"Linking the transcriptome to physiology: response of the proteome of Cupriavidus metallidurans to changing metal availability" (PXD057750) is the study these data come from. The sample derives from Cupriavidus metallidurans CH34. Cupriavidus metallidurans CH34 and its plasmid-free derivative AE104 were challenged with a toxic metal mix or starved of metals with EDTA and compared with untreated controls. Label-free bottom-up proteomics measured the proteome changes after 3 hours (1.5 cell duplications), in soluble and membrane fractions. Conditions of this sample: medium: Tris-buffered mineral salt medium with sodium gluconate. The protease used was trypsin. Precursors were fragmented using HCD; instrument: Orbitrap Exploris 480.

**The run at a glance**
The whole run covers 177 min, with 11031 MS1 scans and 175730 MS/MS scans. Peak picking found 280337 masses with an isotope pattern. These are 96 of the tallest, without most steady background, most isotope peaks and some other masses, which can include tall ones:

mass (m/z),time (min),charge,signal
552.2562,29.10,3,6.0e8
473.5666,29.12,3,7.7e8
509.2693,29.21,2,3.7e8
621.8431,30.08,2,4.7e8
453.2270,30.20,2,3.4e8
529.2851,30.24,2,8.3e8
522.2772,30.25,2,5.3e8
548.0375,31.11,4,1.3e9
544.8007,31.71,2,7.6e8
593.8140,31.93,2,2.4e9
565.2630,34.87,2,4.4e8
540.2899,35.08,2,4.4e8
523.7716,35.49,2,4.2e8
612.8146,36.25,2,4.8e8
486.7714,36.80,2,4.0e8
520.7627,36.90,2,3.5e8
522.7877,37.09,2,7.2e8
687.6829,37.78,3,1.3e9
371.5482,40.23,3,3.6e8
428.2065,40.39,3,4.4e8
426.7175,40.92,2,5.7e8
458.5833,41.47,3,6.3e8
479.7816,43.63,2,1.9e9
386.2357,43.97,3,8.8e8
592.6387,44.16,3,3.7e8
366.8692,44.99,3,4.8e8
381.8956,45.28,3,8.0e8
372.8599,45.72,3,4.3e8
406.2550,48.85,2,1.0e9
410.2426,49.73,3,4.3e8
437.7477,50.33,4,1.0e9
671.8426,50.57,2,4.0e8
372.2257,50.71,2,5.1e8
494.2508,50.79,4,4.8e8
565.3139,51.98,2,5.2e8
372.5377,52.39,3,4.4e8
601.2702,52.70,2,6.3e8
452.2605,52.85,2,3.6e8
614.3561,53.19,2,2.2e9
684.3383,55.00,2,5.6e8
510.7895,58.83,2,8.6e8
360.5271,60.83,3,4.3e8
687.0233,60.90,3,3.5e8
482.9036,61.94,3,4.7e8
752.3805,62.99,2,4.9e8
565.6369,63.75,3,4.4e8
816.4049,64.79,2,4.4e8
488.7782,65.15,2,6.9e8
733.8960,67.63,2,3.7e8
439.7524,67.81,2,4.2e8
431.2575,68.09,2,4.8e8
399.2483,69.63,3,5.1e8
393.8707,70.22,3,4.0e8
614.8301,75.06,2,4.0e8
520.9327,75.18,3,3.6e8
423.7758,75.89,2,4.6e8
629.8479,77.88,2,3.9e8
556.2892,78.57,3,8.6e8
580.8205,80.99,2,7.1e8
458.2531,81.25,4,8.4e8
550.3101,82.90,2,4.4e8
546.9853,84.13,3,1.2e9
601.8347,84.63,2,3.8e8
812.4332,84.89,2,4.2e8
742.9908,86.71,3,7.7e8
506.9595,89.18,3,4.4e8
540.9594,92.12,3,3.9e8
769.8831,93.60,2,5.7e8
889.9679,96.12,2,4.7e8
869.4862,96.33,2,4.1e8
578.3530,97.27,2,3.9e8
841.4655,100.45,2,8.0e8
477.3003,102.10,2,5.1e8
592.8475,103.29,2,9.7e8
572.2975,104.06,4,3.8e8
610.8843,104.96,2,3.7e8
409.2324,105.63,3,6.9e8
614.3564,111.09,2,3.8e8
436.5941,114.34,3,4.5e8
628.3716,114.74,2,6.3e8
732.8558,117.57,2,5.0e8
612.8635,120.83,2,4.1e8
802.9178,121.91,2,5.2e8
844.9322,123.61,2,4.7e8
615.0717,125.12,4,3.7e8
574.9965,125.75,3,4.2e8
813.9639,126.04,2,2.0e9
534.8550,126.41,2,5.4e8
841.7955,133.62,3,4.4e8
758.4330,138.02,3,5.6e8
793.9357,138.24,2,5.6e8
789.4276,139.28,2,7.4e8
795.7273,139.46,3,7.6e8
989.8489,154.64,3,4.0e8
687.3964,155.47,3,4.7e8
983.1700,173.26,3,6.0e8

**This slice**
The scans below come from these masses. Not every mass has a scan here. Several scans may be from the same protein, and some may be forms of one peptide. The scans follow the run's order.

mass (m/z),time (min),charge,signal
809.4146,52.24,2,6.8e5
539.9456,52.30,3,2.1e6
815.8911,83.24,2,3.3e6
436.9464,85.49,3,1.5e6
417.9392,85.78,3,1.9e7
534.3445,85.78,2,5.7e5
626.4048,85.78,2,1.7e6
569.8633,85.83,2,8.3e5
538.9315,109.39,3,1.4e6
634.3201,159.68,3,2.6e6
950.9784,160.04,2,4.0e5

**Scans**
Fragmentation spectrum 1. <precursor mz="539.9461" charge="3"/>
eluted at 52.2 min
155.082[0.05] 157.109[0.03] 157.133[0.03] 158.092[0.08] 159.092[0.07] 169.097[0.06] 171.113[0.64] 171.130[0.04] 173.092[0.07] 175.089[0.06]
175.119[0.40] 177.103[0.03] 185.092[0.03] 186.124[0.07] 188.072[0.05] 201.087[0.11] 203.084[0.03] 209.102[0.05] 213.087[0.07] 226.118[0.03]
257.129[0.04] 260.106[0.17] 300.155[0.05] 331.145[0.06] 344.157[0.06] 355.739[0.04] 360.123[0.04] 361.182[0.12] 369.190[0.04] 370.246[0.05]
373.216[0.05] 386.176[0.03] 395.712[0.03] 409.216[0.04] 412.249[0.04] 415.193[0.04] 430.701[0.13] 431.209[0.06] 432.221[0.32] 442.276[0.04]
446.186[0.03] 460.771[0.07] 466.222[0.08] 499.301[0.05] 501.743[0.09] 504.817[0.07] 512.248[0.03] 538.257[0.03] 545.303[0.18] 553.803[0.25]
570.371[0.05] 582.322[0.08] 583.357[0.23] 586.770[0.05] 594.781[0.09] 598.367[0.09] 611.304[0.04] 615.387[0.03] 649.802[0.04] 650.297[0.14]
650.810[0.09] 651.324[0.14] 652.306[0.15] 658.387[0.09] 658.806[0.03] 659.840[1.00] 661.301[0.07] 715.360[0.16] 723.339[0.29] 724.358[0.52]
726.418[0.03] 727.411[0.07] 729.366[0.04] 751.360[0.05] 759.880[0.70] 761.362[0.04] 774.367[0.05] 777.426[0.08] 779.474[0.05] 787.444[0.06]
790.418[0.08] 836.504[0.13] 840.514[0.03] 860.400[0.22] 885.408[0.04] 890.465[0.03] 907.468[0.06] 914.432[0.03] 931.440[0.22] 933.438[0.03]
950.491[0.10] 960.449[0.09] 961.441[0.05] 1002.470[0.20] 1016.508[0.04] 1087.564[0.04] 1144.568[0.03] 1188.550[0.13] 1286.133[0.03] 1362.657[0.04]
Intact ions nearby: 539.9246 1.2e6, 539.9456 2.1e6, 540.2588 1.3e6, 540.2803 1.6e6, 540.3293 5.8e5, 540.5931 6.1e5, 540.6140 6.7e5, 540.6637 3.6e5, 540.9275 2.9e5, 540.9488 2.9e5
Peaks accounted for: y1-H2O at 157.109; y1-NH3 at 158.092; b2 at 171.113; int. AE-CO at 173.092; y1 at 175.119; int. PD-CO at 185.092; int. AE at 201.087; int. PD at 213.087; b3 at 300.155; y3-NH3 at 344.157; y3 at 361.182; int. PDR at 369.190; y4-NH3 at 415.193; y4 at 432.221; y5 at 545.303; y9(2+) at 553.803; y11-NH3(2+) at 651.324; y6 at 658.387; y11(2+) at 659.840; y12-H2O(2+) at 715.360; y12(2+) at 724.358; y13-NH3(2+) at 751.360; y13(2+) at 759.880; y8 at 950.491; b8 at 960.449
Rank 1: VAEPDRYEIIAGER
Certainty: 0.99
Protein: Exonuclease involved in chromosome partitioning ParB (parB, Q1LHK1)
Apparently also in the isolation window: VAMQWAAHANEAYR, 3+, precursor 539.92. Ions: y3 at 409.216; y4 at 538.257; y5 at 652.306; y6 at 723.339; y7 at 860.400; y8 at 931.440; y9 at 1002.470; y10 at 1188.550

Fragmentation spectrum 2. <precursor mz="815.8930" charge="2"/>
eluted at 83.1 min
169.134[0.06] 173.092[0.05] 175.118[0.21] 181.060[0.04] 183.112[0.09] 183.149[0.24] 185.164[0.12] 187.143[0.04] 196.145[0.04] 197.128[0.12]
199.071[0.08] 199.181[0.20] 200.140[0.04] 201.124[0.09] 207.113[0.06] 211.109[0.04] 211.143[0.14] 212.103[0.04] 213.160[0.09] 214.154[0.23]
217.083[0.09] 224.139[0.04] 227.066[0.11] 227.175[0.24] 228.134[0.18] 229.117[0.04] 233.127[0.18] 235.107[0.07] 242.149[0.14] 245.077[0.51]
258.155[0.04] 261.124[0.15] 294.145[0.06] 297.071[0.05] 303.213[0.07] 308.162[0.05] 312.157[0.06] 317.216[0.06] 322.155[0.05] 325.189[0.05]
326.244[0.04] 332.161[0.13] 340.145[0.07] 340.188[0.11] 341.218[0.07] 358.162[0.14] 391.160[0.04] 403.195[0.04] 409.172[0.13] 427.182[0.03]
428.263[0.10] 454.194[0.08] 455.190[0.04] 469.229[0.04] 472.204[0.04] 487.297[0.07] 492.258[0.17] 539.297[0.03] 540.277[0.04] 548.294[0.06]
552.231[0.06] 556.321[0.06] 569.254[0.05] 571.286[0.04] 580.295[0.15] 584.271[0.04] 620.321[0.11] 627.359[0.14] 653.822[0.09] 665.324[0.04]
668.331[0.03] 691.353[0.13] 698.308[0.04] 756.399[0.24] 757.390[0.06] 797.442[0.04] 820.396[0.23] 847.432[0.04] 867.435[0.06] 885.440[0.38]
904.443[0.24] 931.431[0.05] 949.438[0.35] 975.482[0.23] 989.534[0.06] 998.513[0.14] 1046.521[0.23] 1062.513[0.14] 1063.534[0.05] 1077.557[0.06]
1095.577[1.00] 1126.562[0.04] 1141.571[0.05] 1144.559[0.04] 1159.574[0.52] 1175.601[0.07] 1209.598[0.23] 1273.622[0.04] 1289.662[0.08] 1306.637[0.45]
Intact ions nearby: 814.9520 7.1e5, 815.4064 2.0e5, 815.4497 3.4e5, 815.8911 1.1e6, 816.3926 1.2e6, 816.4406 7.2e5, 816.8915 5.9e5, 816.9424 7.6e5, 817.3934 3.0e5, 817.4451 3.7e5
Peaks accounted for: y1 at 175.118; a2 at 217.083; b2-H2O at 227.066; b2 at 245.077; y2-CH4SO at 258.155; y2 at 322.155; b3-H2O at 340.145; int. PLE at 340.188; b3 at 358.162; y4-CH4SO at 428.263; b4-H2O at 454.194; int. PLEE at 469.229; b4 at 472.204; y4 at 492.258; y10-CH4SO(2+) at 548.294; b5-NH3 at 552.231; y5-CH4SO at 556.321; b5 at 569.254; y10-H2O(2+) at 571.286; y10(2+) at 580.295; y5 at 620.321; y6-CH4SO at 627.359; y6 at 691.353; y7-CH4SO at 756.399; y7 at 820.396; y8-CH4SO at 885.440; y8-H2O at 931.431; y8 at 949.438; y9 at 1062.513; y10-CH4SO at 1095.577; y10-H2O at 1141.571; y10 at 1159.574; y11 at 1273.622
Rank 1: EDLNPLEEAQGIM[Oxidation]R
Certainty: 0.99
Protein: Exonuclease involved in chromosome partitioning ParB (parB, Q1LHK1)

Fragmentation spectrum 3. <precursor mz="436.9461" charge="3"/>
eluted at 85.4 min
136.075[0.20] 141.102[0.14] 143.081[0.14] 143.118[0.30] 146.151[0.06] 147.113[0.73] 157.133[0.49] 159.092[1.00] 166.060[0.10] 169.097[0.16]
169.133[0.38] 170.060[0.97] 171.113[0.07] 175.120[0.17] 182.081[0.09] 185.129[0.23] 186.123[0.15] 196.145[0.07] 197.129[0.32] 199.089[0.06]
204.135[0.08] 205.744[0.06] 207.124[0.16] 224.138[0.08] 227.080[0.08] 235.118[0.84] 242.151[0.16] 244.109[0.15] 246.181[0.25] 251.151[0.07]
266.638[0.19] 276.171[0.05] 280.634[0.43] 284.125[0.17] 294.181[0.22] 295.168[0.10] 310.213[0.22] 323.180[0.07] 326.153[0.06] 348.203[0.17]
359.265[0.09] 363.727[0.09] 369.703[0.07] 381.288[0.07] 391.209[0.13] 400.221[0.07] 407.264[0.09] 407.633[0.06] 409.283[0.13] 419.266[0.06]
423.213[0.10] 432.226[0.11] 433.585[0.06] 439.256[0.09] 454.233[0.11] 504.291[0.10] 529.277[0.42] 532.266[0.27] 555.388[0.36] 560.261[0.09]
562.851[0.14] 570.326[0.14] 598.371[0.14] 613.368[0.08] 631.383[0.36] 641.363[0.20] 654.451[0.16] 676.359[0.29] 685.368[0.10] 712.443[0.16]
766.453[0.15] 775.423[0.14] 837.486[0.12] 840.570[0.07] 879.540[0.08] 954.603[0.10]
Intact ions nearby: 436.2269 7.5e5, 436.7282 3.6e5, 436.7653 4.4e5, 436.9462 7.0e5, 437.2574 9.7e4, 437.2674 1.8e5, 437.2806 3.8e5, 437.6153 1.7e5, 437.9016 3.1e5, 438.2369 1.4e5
Peaks accounted for: y1 at 147.113; a2 at 157.133; b2 at 185.129; b3-H2O at 224.138; b3 at 242.151; y2 at 246.181; int. PVL at 310.213; y3 at 359.265; int. DK[Carbamidomethyl]V at 400.221; int. VPVL at 409.283; y5 at 555.388; y10(2+) at 562.851; y11(2+) at 598.371; y6 at 654.451; y8 at 954.603
Rank 1: LAGLDK[Carbamidomethyl]VPVLVK
Certainty: 0.70
Other contenders: something unlisted 0.30
Protein: Exonuclease involved in chromosome partitioning ParB (parB, Q1LHK1), if the peptide is right

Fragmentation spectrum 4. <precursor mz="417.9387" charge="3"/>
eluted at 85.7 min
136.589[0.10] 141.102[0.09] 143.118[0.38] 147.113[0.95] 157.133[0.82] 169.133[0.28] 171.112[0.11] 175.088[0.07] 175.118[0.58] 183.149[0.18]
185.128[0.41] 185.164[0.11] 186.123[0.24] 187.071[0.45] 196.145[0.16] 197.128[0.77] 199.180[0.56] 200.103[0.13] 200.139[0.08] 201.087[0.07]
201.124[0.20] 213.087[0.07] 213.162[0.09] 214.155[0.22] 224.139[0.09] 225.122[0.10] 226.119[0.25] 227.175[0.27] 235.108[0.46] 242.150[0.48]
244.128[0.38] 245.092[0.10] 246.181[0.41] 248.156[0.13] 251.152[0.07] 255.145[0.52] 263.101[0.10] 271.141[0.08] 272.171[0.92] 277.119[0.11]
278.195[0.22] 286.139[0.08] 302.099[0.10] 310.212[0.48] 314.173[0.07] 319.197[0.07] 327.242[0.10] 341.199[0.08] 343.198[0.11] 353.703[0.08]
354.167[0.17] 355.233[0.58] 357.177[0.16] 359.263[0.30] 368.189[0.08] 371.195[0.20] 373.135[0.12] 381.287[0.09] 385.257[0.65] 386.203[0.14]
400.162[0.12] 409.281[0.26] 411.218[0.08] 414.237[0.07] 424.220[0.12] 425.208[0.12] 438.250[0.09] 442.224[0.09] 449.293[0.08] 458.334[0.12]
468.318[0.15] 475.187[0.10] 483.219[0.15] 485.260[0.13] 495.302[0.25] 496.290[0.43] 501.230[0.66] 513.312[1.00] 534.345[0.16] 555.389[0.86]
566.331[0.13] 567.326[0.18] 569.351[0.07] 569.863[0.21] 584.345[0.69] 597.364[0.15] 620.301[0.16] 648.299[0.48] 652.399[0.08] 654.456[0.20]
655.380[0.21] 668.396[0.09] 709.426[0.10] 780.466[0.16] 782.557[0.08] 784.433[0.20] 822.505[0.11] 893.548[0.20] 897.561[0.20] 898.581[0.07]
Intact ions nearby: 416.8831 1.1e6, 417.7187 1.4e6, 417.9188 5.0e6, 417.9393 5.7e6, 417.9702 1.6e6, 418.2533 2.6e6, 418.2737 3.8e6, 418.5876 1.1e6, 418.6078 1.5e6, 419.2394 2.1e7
Peaks accounted for: y1 at 147.113; a2 at 157.133; b2 at 185.128; a3 at 214.155; b3-H2O at 224.139; b3 at 242.150; y2 at 246.181; y5(2+) at 278.195; int. GLD at 286.139; int. PVL at 310.212; int. DKV at 343.198; b4 at 355.233; int. AGLD at 357.177; y3 at 359.263; int. VPVL at 409.281; int. GLDK at 414.237; y8(2+) at 449.293; y4 at 458.334; b10-NH3(2+) at 495.302; y10(2+) at 534.345; y5 at 555.389; y11(2+) at 569.863; y6 at 654.456; y7 at 782.557; b9 at 893.548
Rank 1: LAGLDKVPVLVK
Certainty: 0.99
Protein: Exonuclease involved in chromosome partitioning ParB (parB, Q1LHK1)
Apparently also in the isolation window: LIQLEAAQLPR, 3+, precursor 417.92. Ions: y1 at 175.118; b2 at 227.175; y2 at 272.171; y3 at 385.257; b4 at 468.318; y4 at 513.312; b5 at 597.364; b6 at 668.396; y7 at 784.433

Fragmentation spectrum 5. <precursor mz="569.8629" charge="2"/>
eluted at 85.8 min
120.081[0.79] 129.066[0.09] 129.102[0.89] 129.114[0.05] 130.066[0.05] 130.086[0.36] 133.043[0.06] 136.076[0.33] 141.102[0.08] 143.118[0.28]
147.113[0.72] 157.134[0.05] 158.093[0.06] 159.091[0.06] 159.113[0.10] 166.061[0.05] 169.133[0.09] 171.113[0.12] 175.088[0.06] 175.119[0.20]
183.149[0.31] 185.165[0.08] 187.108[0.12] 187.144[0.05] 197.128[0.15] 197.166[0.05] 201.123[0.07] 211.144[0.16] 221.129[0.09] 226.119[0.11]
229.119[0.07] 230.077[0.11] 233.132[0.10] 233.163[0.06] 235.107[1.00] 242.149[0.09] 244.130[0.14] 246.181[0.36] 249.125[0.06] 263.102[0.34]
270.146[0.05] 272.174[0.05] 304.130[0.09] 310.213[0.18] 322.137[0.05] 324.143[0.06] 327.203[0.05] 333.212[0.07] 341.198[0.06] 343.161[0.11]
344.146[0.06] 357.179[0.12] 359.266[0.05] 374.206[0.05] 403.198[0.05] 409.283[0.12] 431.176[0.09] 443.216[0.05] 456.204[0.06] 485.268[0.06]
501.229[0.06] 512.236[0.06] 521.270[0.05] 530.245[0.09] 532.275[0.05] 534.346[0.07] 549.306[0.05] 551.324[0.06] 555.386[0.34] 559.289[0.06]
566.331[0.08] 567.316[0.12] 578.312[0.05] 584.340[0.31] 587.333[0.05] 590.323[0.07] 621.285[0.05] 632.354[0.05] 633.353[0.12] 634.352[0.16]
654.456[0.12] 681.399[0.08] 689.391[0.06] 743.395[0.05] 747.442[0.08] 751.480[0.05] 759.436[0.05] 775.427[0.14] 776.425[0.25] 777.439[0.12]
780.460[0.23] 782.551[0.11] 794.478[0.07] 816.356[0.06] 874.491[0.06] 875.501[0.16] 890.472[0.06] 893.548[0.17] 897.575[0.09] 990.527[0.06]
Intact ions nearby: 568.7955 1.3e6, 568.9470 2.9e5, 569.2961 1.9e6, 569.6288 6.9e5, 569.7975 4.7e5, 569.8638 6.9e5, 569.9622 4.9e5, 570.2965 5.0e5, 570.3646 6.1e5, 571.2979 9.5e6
Relative to scan 4, this peptide measures about 113.08 Da lighter. Shared peaks include scan 4's y1, y2, y3, y5, y6, y7 and y10(2+). Shifted by that mass: scan 4's b3 to 129.066 (b2 here), b4 to 242.149 (b3 here), b9 to 780.460 (b8 here).
Peaks accounted for: b2 at 129.066; y1-H2O at 129.102; y1-NH3 at 130.086; y1 at 147.113; b3 at 242.149; y2 at 246.181; int. PVL at 310.213; b7(2+) at 341.198; b4 at 357.179; y3 at 359.266; int. VPVL at 409.283; b5 at 485.268; y10(2+) at 534.346; y5 at 555.386; b6-H2O at 566.331; b6-NH3 at 567.316; b6 at 584.340; y6 at 654.456; b7 at 681.399; b8 at 780.460; y7 at 782.551; b9 at 893.548; y8 at 897.575
Rank 1: AGLDKVPVLVK
Certainty: 0.99
Protein: Exonuclease involved in chromosome partitioning ParB (parB, Q1LHK1)

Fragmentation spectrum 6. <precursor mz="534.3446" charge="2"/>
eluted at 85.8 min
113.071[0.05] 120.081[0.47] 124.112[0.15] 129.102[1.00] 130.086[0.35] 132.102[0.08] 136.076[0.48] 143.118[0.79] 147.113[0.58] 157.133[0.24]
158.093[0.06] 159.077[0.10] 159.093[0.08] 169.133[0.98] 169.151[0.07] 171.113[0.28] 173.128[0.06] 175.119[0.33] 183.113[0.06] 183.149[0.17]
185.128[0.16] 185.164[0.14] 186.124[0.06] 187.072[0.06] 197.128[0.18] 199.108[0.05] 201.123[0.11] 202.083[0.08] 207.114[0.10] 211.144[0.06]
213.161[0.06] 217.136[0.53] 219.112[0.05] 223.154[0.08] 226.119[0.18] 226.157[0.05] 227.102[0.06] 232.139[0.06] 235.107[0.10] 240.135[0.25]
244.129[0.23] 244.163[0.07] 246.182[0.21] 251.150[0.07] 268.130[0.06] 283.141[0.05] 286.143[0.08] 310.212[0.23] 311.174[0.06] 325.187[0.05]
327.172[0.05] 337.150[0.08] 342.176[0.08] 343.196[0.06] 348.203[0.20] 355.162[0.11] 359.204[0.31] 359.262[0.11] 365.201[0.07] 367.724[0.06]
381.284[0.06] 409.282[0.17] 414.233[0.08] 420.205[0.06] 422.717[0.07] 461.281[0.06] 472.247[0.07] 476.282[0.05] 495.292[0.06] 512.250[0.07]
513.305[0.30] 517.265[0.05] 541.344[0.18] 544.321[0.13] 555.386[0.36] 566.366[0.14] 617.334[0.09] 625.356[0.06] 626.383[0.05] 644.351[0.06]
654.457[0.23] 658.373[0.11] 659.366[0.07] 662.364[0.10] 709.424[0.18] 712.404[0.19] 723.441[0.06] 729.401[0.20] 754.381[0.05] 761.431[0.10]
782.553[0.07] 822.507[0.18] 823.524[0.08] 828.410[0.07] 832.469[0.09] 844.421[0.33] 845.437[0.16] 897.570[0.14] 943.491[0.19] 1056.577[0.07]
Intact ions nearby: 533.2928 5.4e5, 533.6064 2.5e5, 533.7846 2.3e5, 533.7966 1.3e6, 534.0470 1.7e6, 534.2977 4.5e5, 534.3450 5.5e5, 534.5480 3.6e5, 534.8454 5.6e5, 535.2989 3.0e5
Compared with scan 5, the neutral mass is about 71.04 Da lighter. Recurring here: scan 5's y1, y2, y3, y5, y6, y7 and y8. Shifted by that mass: that scan's b3 to 171.113 (b2 here), b4 to 286.143 (b3 here), b5 to 414.233 (b4 here), b6 to 513.305 (b5 here), b8 to 709.424 (b7 here).
Peaks accounted for: y1-H2O at 129.102; y1-NH3 at 130.086; a2 at 143.118; y1 at 147.113; b2 at 171.113; y2 at 246.182; b3-H2O at 268.130; b3 at 286.143; int. PVL at 310.212; int. DKV at 343.196; y3 at 359.262; int. VPVL at 409.282; b4 at 414.233; b5-H2O at 495.292; b5 at 513.305; y5 at 555.386; y6 at 654.457; b7 at 709.424; y7 at 782.553; b8 at 822.507; y8 at 897.570
Rank 1: GLDKVPVLVK
Certainty: 0.99
Protein: Exonuclease involved in chromosome partitioning ParB (parB, Q1LHK1)

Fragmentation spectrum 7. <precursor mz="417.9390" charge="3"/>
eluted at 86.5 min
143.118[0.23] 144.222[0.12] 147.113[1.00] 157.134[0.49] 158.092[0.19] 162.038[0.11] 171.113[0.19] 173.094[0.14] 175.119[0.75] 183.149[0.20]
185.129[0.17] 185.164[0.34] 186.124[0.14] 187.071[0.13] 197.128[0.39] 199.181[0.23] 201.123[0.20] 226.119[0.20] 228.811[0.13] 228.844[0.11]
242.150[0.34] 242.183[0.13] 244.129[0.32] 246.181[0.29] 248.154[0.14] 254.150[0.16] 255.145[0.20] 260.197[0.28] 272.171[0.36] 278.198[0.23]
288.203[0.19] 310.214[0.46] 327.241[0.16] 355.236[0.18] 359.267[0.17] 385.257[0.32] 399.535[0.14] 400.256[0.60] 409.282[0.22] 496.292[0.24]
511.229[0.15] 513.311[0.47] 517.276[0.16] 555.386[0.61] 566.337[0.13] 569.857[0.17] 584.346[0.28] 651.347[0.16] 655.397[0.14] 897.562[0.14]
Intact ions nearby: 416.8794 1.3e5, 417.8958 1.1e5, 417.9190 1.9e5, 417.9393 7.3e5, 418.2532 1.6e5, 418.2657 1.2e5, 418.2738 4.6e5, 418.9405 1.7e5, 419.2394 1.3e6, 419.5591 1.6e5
Same precursor as scan 4. The peaks in common include scan 4's b3, b4, y1, y2, y3, y5, y5(2+) and y11(2+).
Peaks accounted for: y1 at 147.113; a2 at 157.134; b2 at 185.129; b3 at 242.150; y2 at 246.181; y5(2+) at 278.198; int. PVL at 310.214; a4 at 327.241; b4 at 355.236; y3 at 359.267; int. VPVL at 409.282; y5 at 555.386; y11(2+) at 569.857; y8 at 897.562
Rank 1: LAGLDKVPVLVK
Certainty: 0.99
Protein: Exonuclease involved in chromosome partitioning ParB (parB, Q1LHK1)

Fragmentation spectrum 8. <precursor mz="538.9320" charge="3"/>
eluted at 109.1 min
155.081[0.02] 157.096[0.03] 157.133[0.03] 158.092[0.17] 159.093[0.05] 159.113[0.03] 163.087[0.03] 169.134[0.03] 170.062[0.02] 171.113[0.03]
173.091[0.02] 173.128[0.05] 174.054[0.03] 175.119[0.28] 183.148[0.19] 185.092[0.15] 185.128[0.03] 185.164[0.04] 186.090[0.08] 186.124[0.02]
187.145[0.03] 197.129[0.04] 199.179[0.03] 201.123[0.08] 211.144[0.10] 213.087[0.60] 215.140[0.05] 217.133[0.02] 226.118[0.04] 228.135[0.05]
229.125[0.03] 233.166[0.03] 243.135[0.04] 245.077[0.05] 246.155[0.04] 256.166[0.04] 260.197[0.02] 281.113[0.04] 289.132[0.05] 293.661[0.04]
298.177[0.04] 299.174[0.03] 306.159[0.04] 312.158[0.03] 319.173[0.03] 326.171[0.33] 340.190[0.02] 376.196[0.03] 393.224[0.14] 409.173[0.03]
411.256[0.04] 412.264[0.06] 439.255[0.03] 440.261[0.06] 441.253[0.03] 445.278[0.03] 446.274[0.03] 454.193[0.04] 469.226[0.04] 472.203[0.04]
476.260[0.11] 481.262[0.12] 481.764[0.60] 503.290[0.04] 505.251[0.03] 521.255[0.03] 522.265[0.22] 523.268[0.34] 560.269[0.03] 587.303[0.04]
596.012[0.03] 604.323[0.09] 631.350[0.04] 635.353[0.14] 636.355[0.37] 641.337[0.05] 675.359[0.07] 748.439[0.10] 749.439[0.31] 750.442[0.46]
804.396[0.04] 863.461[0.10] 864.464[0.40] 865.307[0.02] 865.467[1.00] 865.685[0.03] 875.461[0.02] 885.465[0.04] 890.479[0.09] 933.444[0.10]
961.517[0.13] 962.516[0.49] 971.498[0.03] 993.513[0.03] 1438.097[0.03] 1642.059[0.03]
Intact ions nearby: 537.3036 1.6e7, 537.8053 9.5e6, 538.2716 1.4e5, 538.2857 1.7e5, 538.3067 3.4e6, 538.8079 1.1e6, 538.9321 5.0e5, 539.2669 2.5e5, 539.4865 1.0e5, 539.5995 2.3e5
Relative to scan 2, the neutral mass is about 16.00 Da lighter. Shared peaks include scan 2's b2, b4 and y1. Shifted by that mass: that scan's y2 to 306.159, y4 to 476.260, y5 to 604.323, y6 to 675.359, y7 to 804.396.
Peaks accounted for: y1-NH3 at 158.092; y1-NH3+i at 159.093; y1 at 175.119; b2 at 245.077; y2-NH3 at 289.132; y2 at 306.159; b4-H2O at 454.193; b4 at 472.203; y4 at 476.260; y5 at 604.323; y6 at 675.359; y7 at 804.396; y8 at 933.444
Rank 1: EDLNPLEEAQGIMR
Certainty: 0.90
Protein: Exonuclease involved in chromosome partitioning ParB (parB, Q1LHK1)

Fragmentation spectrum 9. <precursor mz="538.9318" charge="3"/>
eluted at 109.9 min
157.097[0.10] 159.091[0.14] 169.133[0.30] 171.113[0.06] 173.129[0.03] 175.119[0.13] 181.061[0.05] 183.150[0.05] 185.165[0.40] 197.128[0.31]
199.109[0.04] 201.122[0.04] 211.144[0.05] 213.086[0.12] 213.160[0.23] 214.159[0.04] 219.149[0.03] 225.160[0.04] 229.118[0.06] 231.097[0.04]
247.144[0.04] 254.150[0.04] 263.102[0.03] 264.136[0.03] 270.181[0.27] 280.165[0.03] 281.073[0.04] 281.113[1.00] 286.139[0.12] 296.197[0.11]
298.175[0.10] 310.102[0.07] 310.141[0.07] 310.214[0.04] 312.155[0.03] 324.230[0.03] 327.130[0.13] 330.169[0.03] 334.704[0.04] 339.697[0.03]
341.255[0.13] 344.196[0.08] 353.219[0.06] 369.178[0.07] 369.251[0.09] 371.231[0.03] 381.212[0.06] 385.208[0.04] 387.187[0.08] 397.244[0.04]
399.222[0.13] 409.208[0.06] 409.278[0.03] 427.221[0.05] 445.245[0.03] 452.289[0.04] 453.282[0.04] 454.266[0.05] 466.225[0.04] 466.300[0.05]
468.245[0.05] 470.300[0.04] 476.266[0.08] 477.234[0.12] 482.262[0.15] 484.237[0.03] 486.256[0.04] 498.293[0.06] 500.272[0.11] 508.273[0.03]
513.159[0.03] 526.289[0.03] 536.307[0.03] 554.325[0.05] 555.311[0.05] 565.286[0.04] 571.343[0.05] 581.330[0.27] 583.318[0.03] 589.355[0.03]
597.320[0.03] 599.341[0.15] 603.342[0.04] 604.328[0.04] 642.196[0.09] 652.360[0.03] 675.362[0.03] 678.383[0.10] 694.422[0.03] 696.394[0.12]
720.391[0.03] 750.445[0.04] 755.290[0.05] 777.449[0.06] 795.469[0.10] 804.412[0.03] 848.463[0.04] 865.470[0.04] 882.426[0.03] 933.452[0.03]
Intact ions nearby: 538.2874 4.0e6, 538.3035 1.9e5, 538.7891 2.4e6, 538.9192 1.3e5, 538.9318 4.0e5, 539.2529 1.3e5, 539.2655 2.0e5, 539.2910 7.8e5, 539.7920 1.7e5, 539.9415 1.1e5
Same precursor as scan 8. The peaks in common include scan 8's y1, y4, y5, y6, y7 and y8.
Peaks accounted for: y1 at 175.119; a3 at 330.169; y4 at 476.266; y5 at 604.328; y6 at 675.362; y7 at 804.412; y8 at 933.452
Rank 1: EDLNPLEEAQGIMR
Certainty: 0.90
Protein: Exonuclease involved in chromosome partitioning ParB (parB, Q1LHK1)
Apparently also in the isolation window: VLGVETPVFD, 2+, precursor 538.29. Ions: b2 at 213.160; b3 at 270.181; y2 at 281.113; b4 at 369.251; y4 at 477.234; b5 at 498.293; b6 at 599.341; b7 at 696.394; b8 at 795.469

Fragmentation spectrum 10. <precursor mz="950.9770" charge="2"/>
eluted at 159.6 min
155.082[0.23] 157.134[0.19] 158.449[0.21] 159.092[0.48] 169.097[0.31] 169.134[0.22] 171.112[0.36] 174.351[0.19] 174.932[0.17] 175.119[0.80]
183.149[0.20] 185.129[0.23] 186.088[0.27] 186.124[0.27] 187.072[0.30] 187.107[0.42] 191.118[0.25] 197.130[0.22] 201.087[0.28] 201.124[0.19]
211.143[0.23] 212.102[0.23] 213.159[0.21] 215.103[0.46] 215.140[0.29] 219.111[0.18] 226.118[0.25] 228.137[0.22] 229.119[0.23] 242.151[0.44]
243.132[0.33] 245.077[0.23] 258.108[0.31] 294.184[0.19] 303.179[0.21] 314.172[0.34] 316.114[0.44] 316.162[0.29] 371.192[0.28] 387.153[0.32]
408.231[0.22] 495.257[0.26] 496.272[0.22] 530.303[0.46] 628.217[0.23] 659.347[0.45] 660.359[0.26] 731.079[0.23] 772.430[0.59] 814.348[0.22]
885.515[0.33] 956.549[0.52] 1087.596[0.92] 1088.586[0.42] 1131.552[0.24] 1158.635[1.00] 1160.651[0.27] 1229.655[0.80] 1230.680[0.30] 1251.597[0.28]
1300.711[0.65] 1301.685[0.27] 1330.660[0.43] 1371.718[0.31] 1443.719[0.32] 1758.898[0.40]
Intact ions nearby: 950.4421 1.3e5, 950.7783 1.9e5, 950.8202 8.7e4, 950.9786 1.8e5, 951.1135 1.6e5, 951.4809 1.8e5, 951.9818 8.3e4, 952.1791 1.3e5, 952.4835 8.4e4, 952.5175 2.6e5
Peaks accounted for: y1 at 175.119; a2 at 187.107; b2 at 215.103; y2 at 303.179; int. ADE at 316.114; int. ADEA at 387.153; y4 at 530.303; y5 at 659.347; y6 at 772.430; b9 at 814.348; y7 at 885.515; y8 at 956.549; y9 at 1087.596; y10 at 1158.635; y11 at 1229.655; y12 at 1300.711; y13 at 1371.718
Rank 1: DVADEAAAAMALIENIQR
Certainty: 0.99
Protein: Exonuclease involved in chromosome partitioning ParB (parB, Q1LHK1)

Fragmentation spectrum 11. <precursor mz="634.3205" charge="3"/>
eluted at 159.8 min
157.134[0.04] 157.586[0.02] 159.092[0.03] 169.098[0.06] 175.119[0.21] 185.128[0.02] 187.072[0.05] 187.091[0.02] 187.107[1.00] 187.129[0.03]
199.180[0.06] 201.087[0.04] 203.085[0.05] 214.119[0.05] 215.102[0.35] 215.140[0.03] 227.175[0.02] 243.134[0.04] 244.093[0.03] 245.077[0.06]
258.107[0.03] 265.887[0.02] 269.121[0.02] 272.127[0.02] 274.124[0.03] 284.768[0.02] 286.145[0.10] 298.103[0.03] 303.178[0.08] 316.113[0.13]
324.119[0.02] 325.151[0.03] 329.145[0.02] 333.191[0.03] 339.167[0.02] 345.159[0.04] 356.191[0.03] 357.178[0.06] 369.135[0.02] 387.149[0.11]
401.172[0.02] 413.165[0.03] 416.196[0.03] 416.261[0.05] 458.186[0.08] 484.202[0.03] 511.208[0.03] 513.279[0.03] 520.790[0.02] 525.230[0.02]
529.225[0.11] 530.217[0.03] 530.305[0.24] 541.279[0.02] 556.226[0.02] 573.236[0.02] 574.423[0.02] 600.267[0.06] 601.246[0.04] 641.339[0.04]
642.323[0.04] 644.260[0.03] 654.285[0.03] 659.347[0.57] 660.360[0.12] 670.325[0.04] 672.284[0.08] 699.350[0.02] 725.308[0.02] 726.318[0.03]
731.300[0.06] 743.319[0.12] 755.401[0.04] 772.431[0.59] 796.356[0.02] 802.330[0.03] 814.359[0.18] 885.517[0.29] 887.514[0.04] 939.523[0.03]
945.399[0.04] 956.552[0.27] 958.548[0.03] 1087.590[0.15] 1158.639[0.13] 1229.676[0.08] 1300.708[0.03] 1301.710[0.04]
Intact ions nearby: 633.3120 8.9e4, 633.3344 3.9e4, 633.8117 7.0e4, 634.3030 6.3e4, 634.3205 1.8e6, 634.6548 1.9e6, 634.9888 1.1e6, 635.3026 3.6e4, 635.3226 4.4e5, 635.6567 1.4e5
The same neutral mass as scan 10, at another charge and at about the same time. Recurring here: scan 10's y5, y6, y7, y8, y9, y10, y11 and y12.
Peaks accounted for: int. AL-CO at 157.134; y1 at 175.119; int. AL at 185.128; int. AD at 187.072; a2 at 187.107; int. LI-CO at 199.180; int. EA at 201.087; int. AM at 203.085; int. AAA at 214.119; b2 at 215.102; int. IE-CO at 215.140; int. LI at 227.175; int. IE at 243.134; int. EN at 244.093; int. DE at 245.077; int. EAA at 272.127; int. AAM at 274.124; int. ADE-H2O at 298.103; y2 at 303.178; int. ADE at 316.113; int. IEN-H2O at 339.167; int. AAAM at 345.159; int. NIQ at 356.191; int. IEN at 357.178; int. ADEA at 387.149; y3 at 416.261; y4-NH3 at 513.279; y4 at 530.305; b6 at 601.246; y5-H2O at 641.339; y5-NH3 at 642.323; y5 at 659.347; b7 at 672.284; b8-H2O at 725.308; b8 at 743.319; y6-NH3 at 755.401; y6 at 772.431; b9-H2O at 796.356; b9 at 814.359; y7 at 885.517; y8-NH3 at 939.523; b10 at 945.399; y8 at 956.552; y9 at 1087.590; y10 at 1158.639; y11 at 1229.676; y12 at 1300.708; y12+i at 1301.710
Rank 1: DVADEAAAAMALIENIQR
Certainty: 0.99
Protein: Exonuclease involved in chromosome partitioning ParB (parB, Q1LHK1)

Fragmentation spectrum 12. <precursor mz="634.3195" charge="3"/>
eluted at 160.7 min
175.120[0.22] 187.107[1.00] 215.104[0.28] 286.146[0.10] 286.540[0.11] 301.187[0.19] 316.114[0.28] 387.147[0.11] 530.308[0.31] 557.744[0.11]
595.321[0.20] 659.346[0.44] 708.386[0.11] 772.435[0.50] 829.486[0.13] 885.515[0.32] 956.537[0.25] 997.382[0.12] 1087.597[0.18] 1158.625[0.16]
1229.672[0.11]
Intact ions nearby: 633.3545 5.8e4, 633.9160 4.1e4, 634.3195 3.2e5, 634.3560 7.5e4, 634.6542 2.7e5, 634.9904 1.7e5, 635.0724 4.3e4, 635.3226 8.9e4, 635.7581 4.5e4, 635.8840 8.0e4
Same neutral mass as scan 10, in a different charge state. The peaks in common include that scan's y1, y4, y5, y6, y7, y9, y10 and y11.
Peaks accounted for: y1 at 175.120; a2 at 187.107; b2 at 215.104; int. ADE at 316.114; y4 at 530.308; y5 at 659.346; y6 at 772.435; y7 at 885.515; y9 at 1087.597; y10 at 1158.625; y11 at 1229.672
Rank 1: DVADEAAAAMALIENIQR
Certainty: 0.99
Protein: Exonuclease involved in chromosome partitioning ParB (parB, Q1LHK1)

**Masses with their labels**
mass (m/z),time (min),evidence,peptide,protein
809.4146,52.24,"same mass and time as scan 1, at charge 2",VAEPDRYEIIAGER,parB
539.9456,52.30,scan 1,VAEPDRYEIIAGER,parB
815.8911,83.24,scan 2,EDLNPLEEAQGIM[Oxidation]R,parB
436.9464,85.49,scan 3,LAGLDK[Carbamidomethyl]VPVLVK (uncertain),"parB, if the peptide is right"
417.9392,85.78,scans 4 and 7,LAGLDKVPVLVK,parB
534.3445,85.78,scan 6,GLDKVPVLVK,parB
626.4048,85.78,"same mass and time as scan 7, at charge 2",LAGLDKVPVLVK,parB
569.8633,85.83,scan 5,AGLDKVPVLVK,parB
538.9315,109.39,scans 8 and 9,EDLNPLEEAQGIMR,parB
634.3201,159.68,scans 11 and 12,DVADEAAAAMALIENIQR,parB
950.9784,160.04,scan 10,DVADEAAAAMALIENIQR,parB

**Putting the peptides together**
- Scans 1, 2, 4, 5, 6, 7, 8, 9, 10, 11 and 12: 6 peptides of Exonuclease involved in chromosome partitioning ParB (parB, Q1LHK1). These scans cover residues 81-94 and 101-144 of its 300 residues. Scan 3 may belong here too.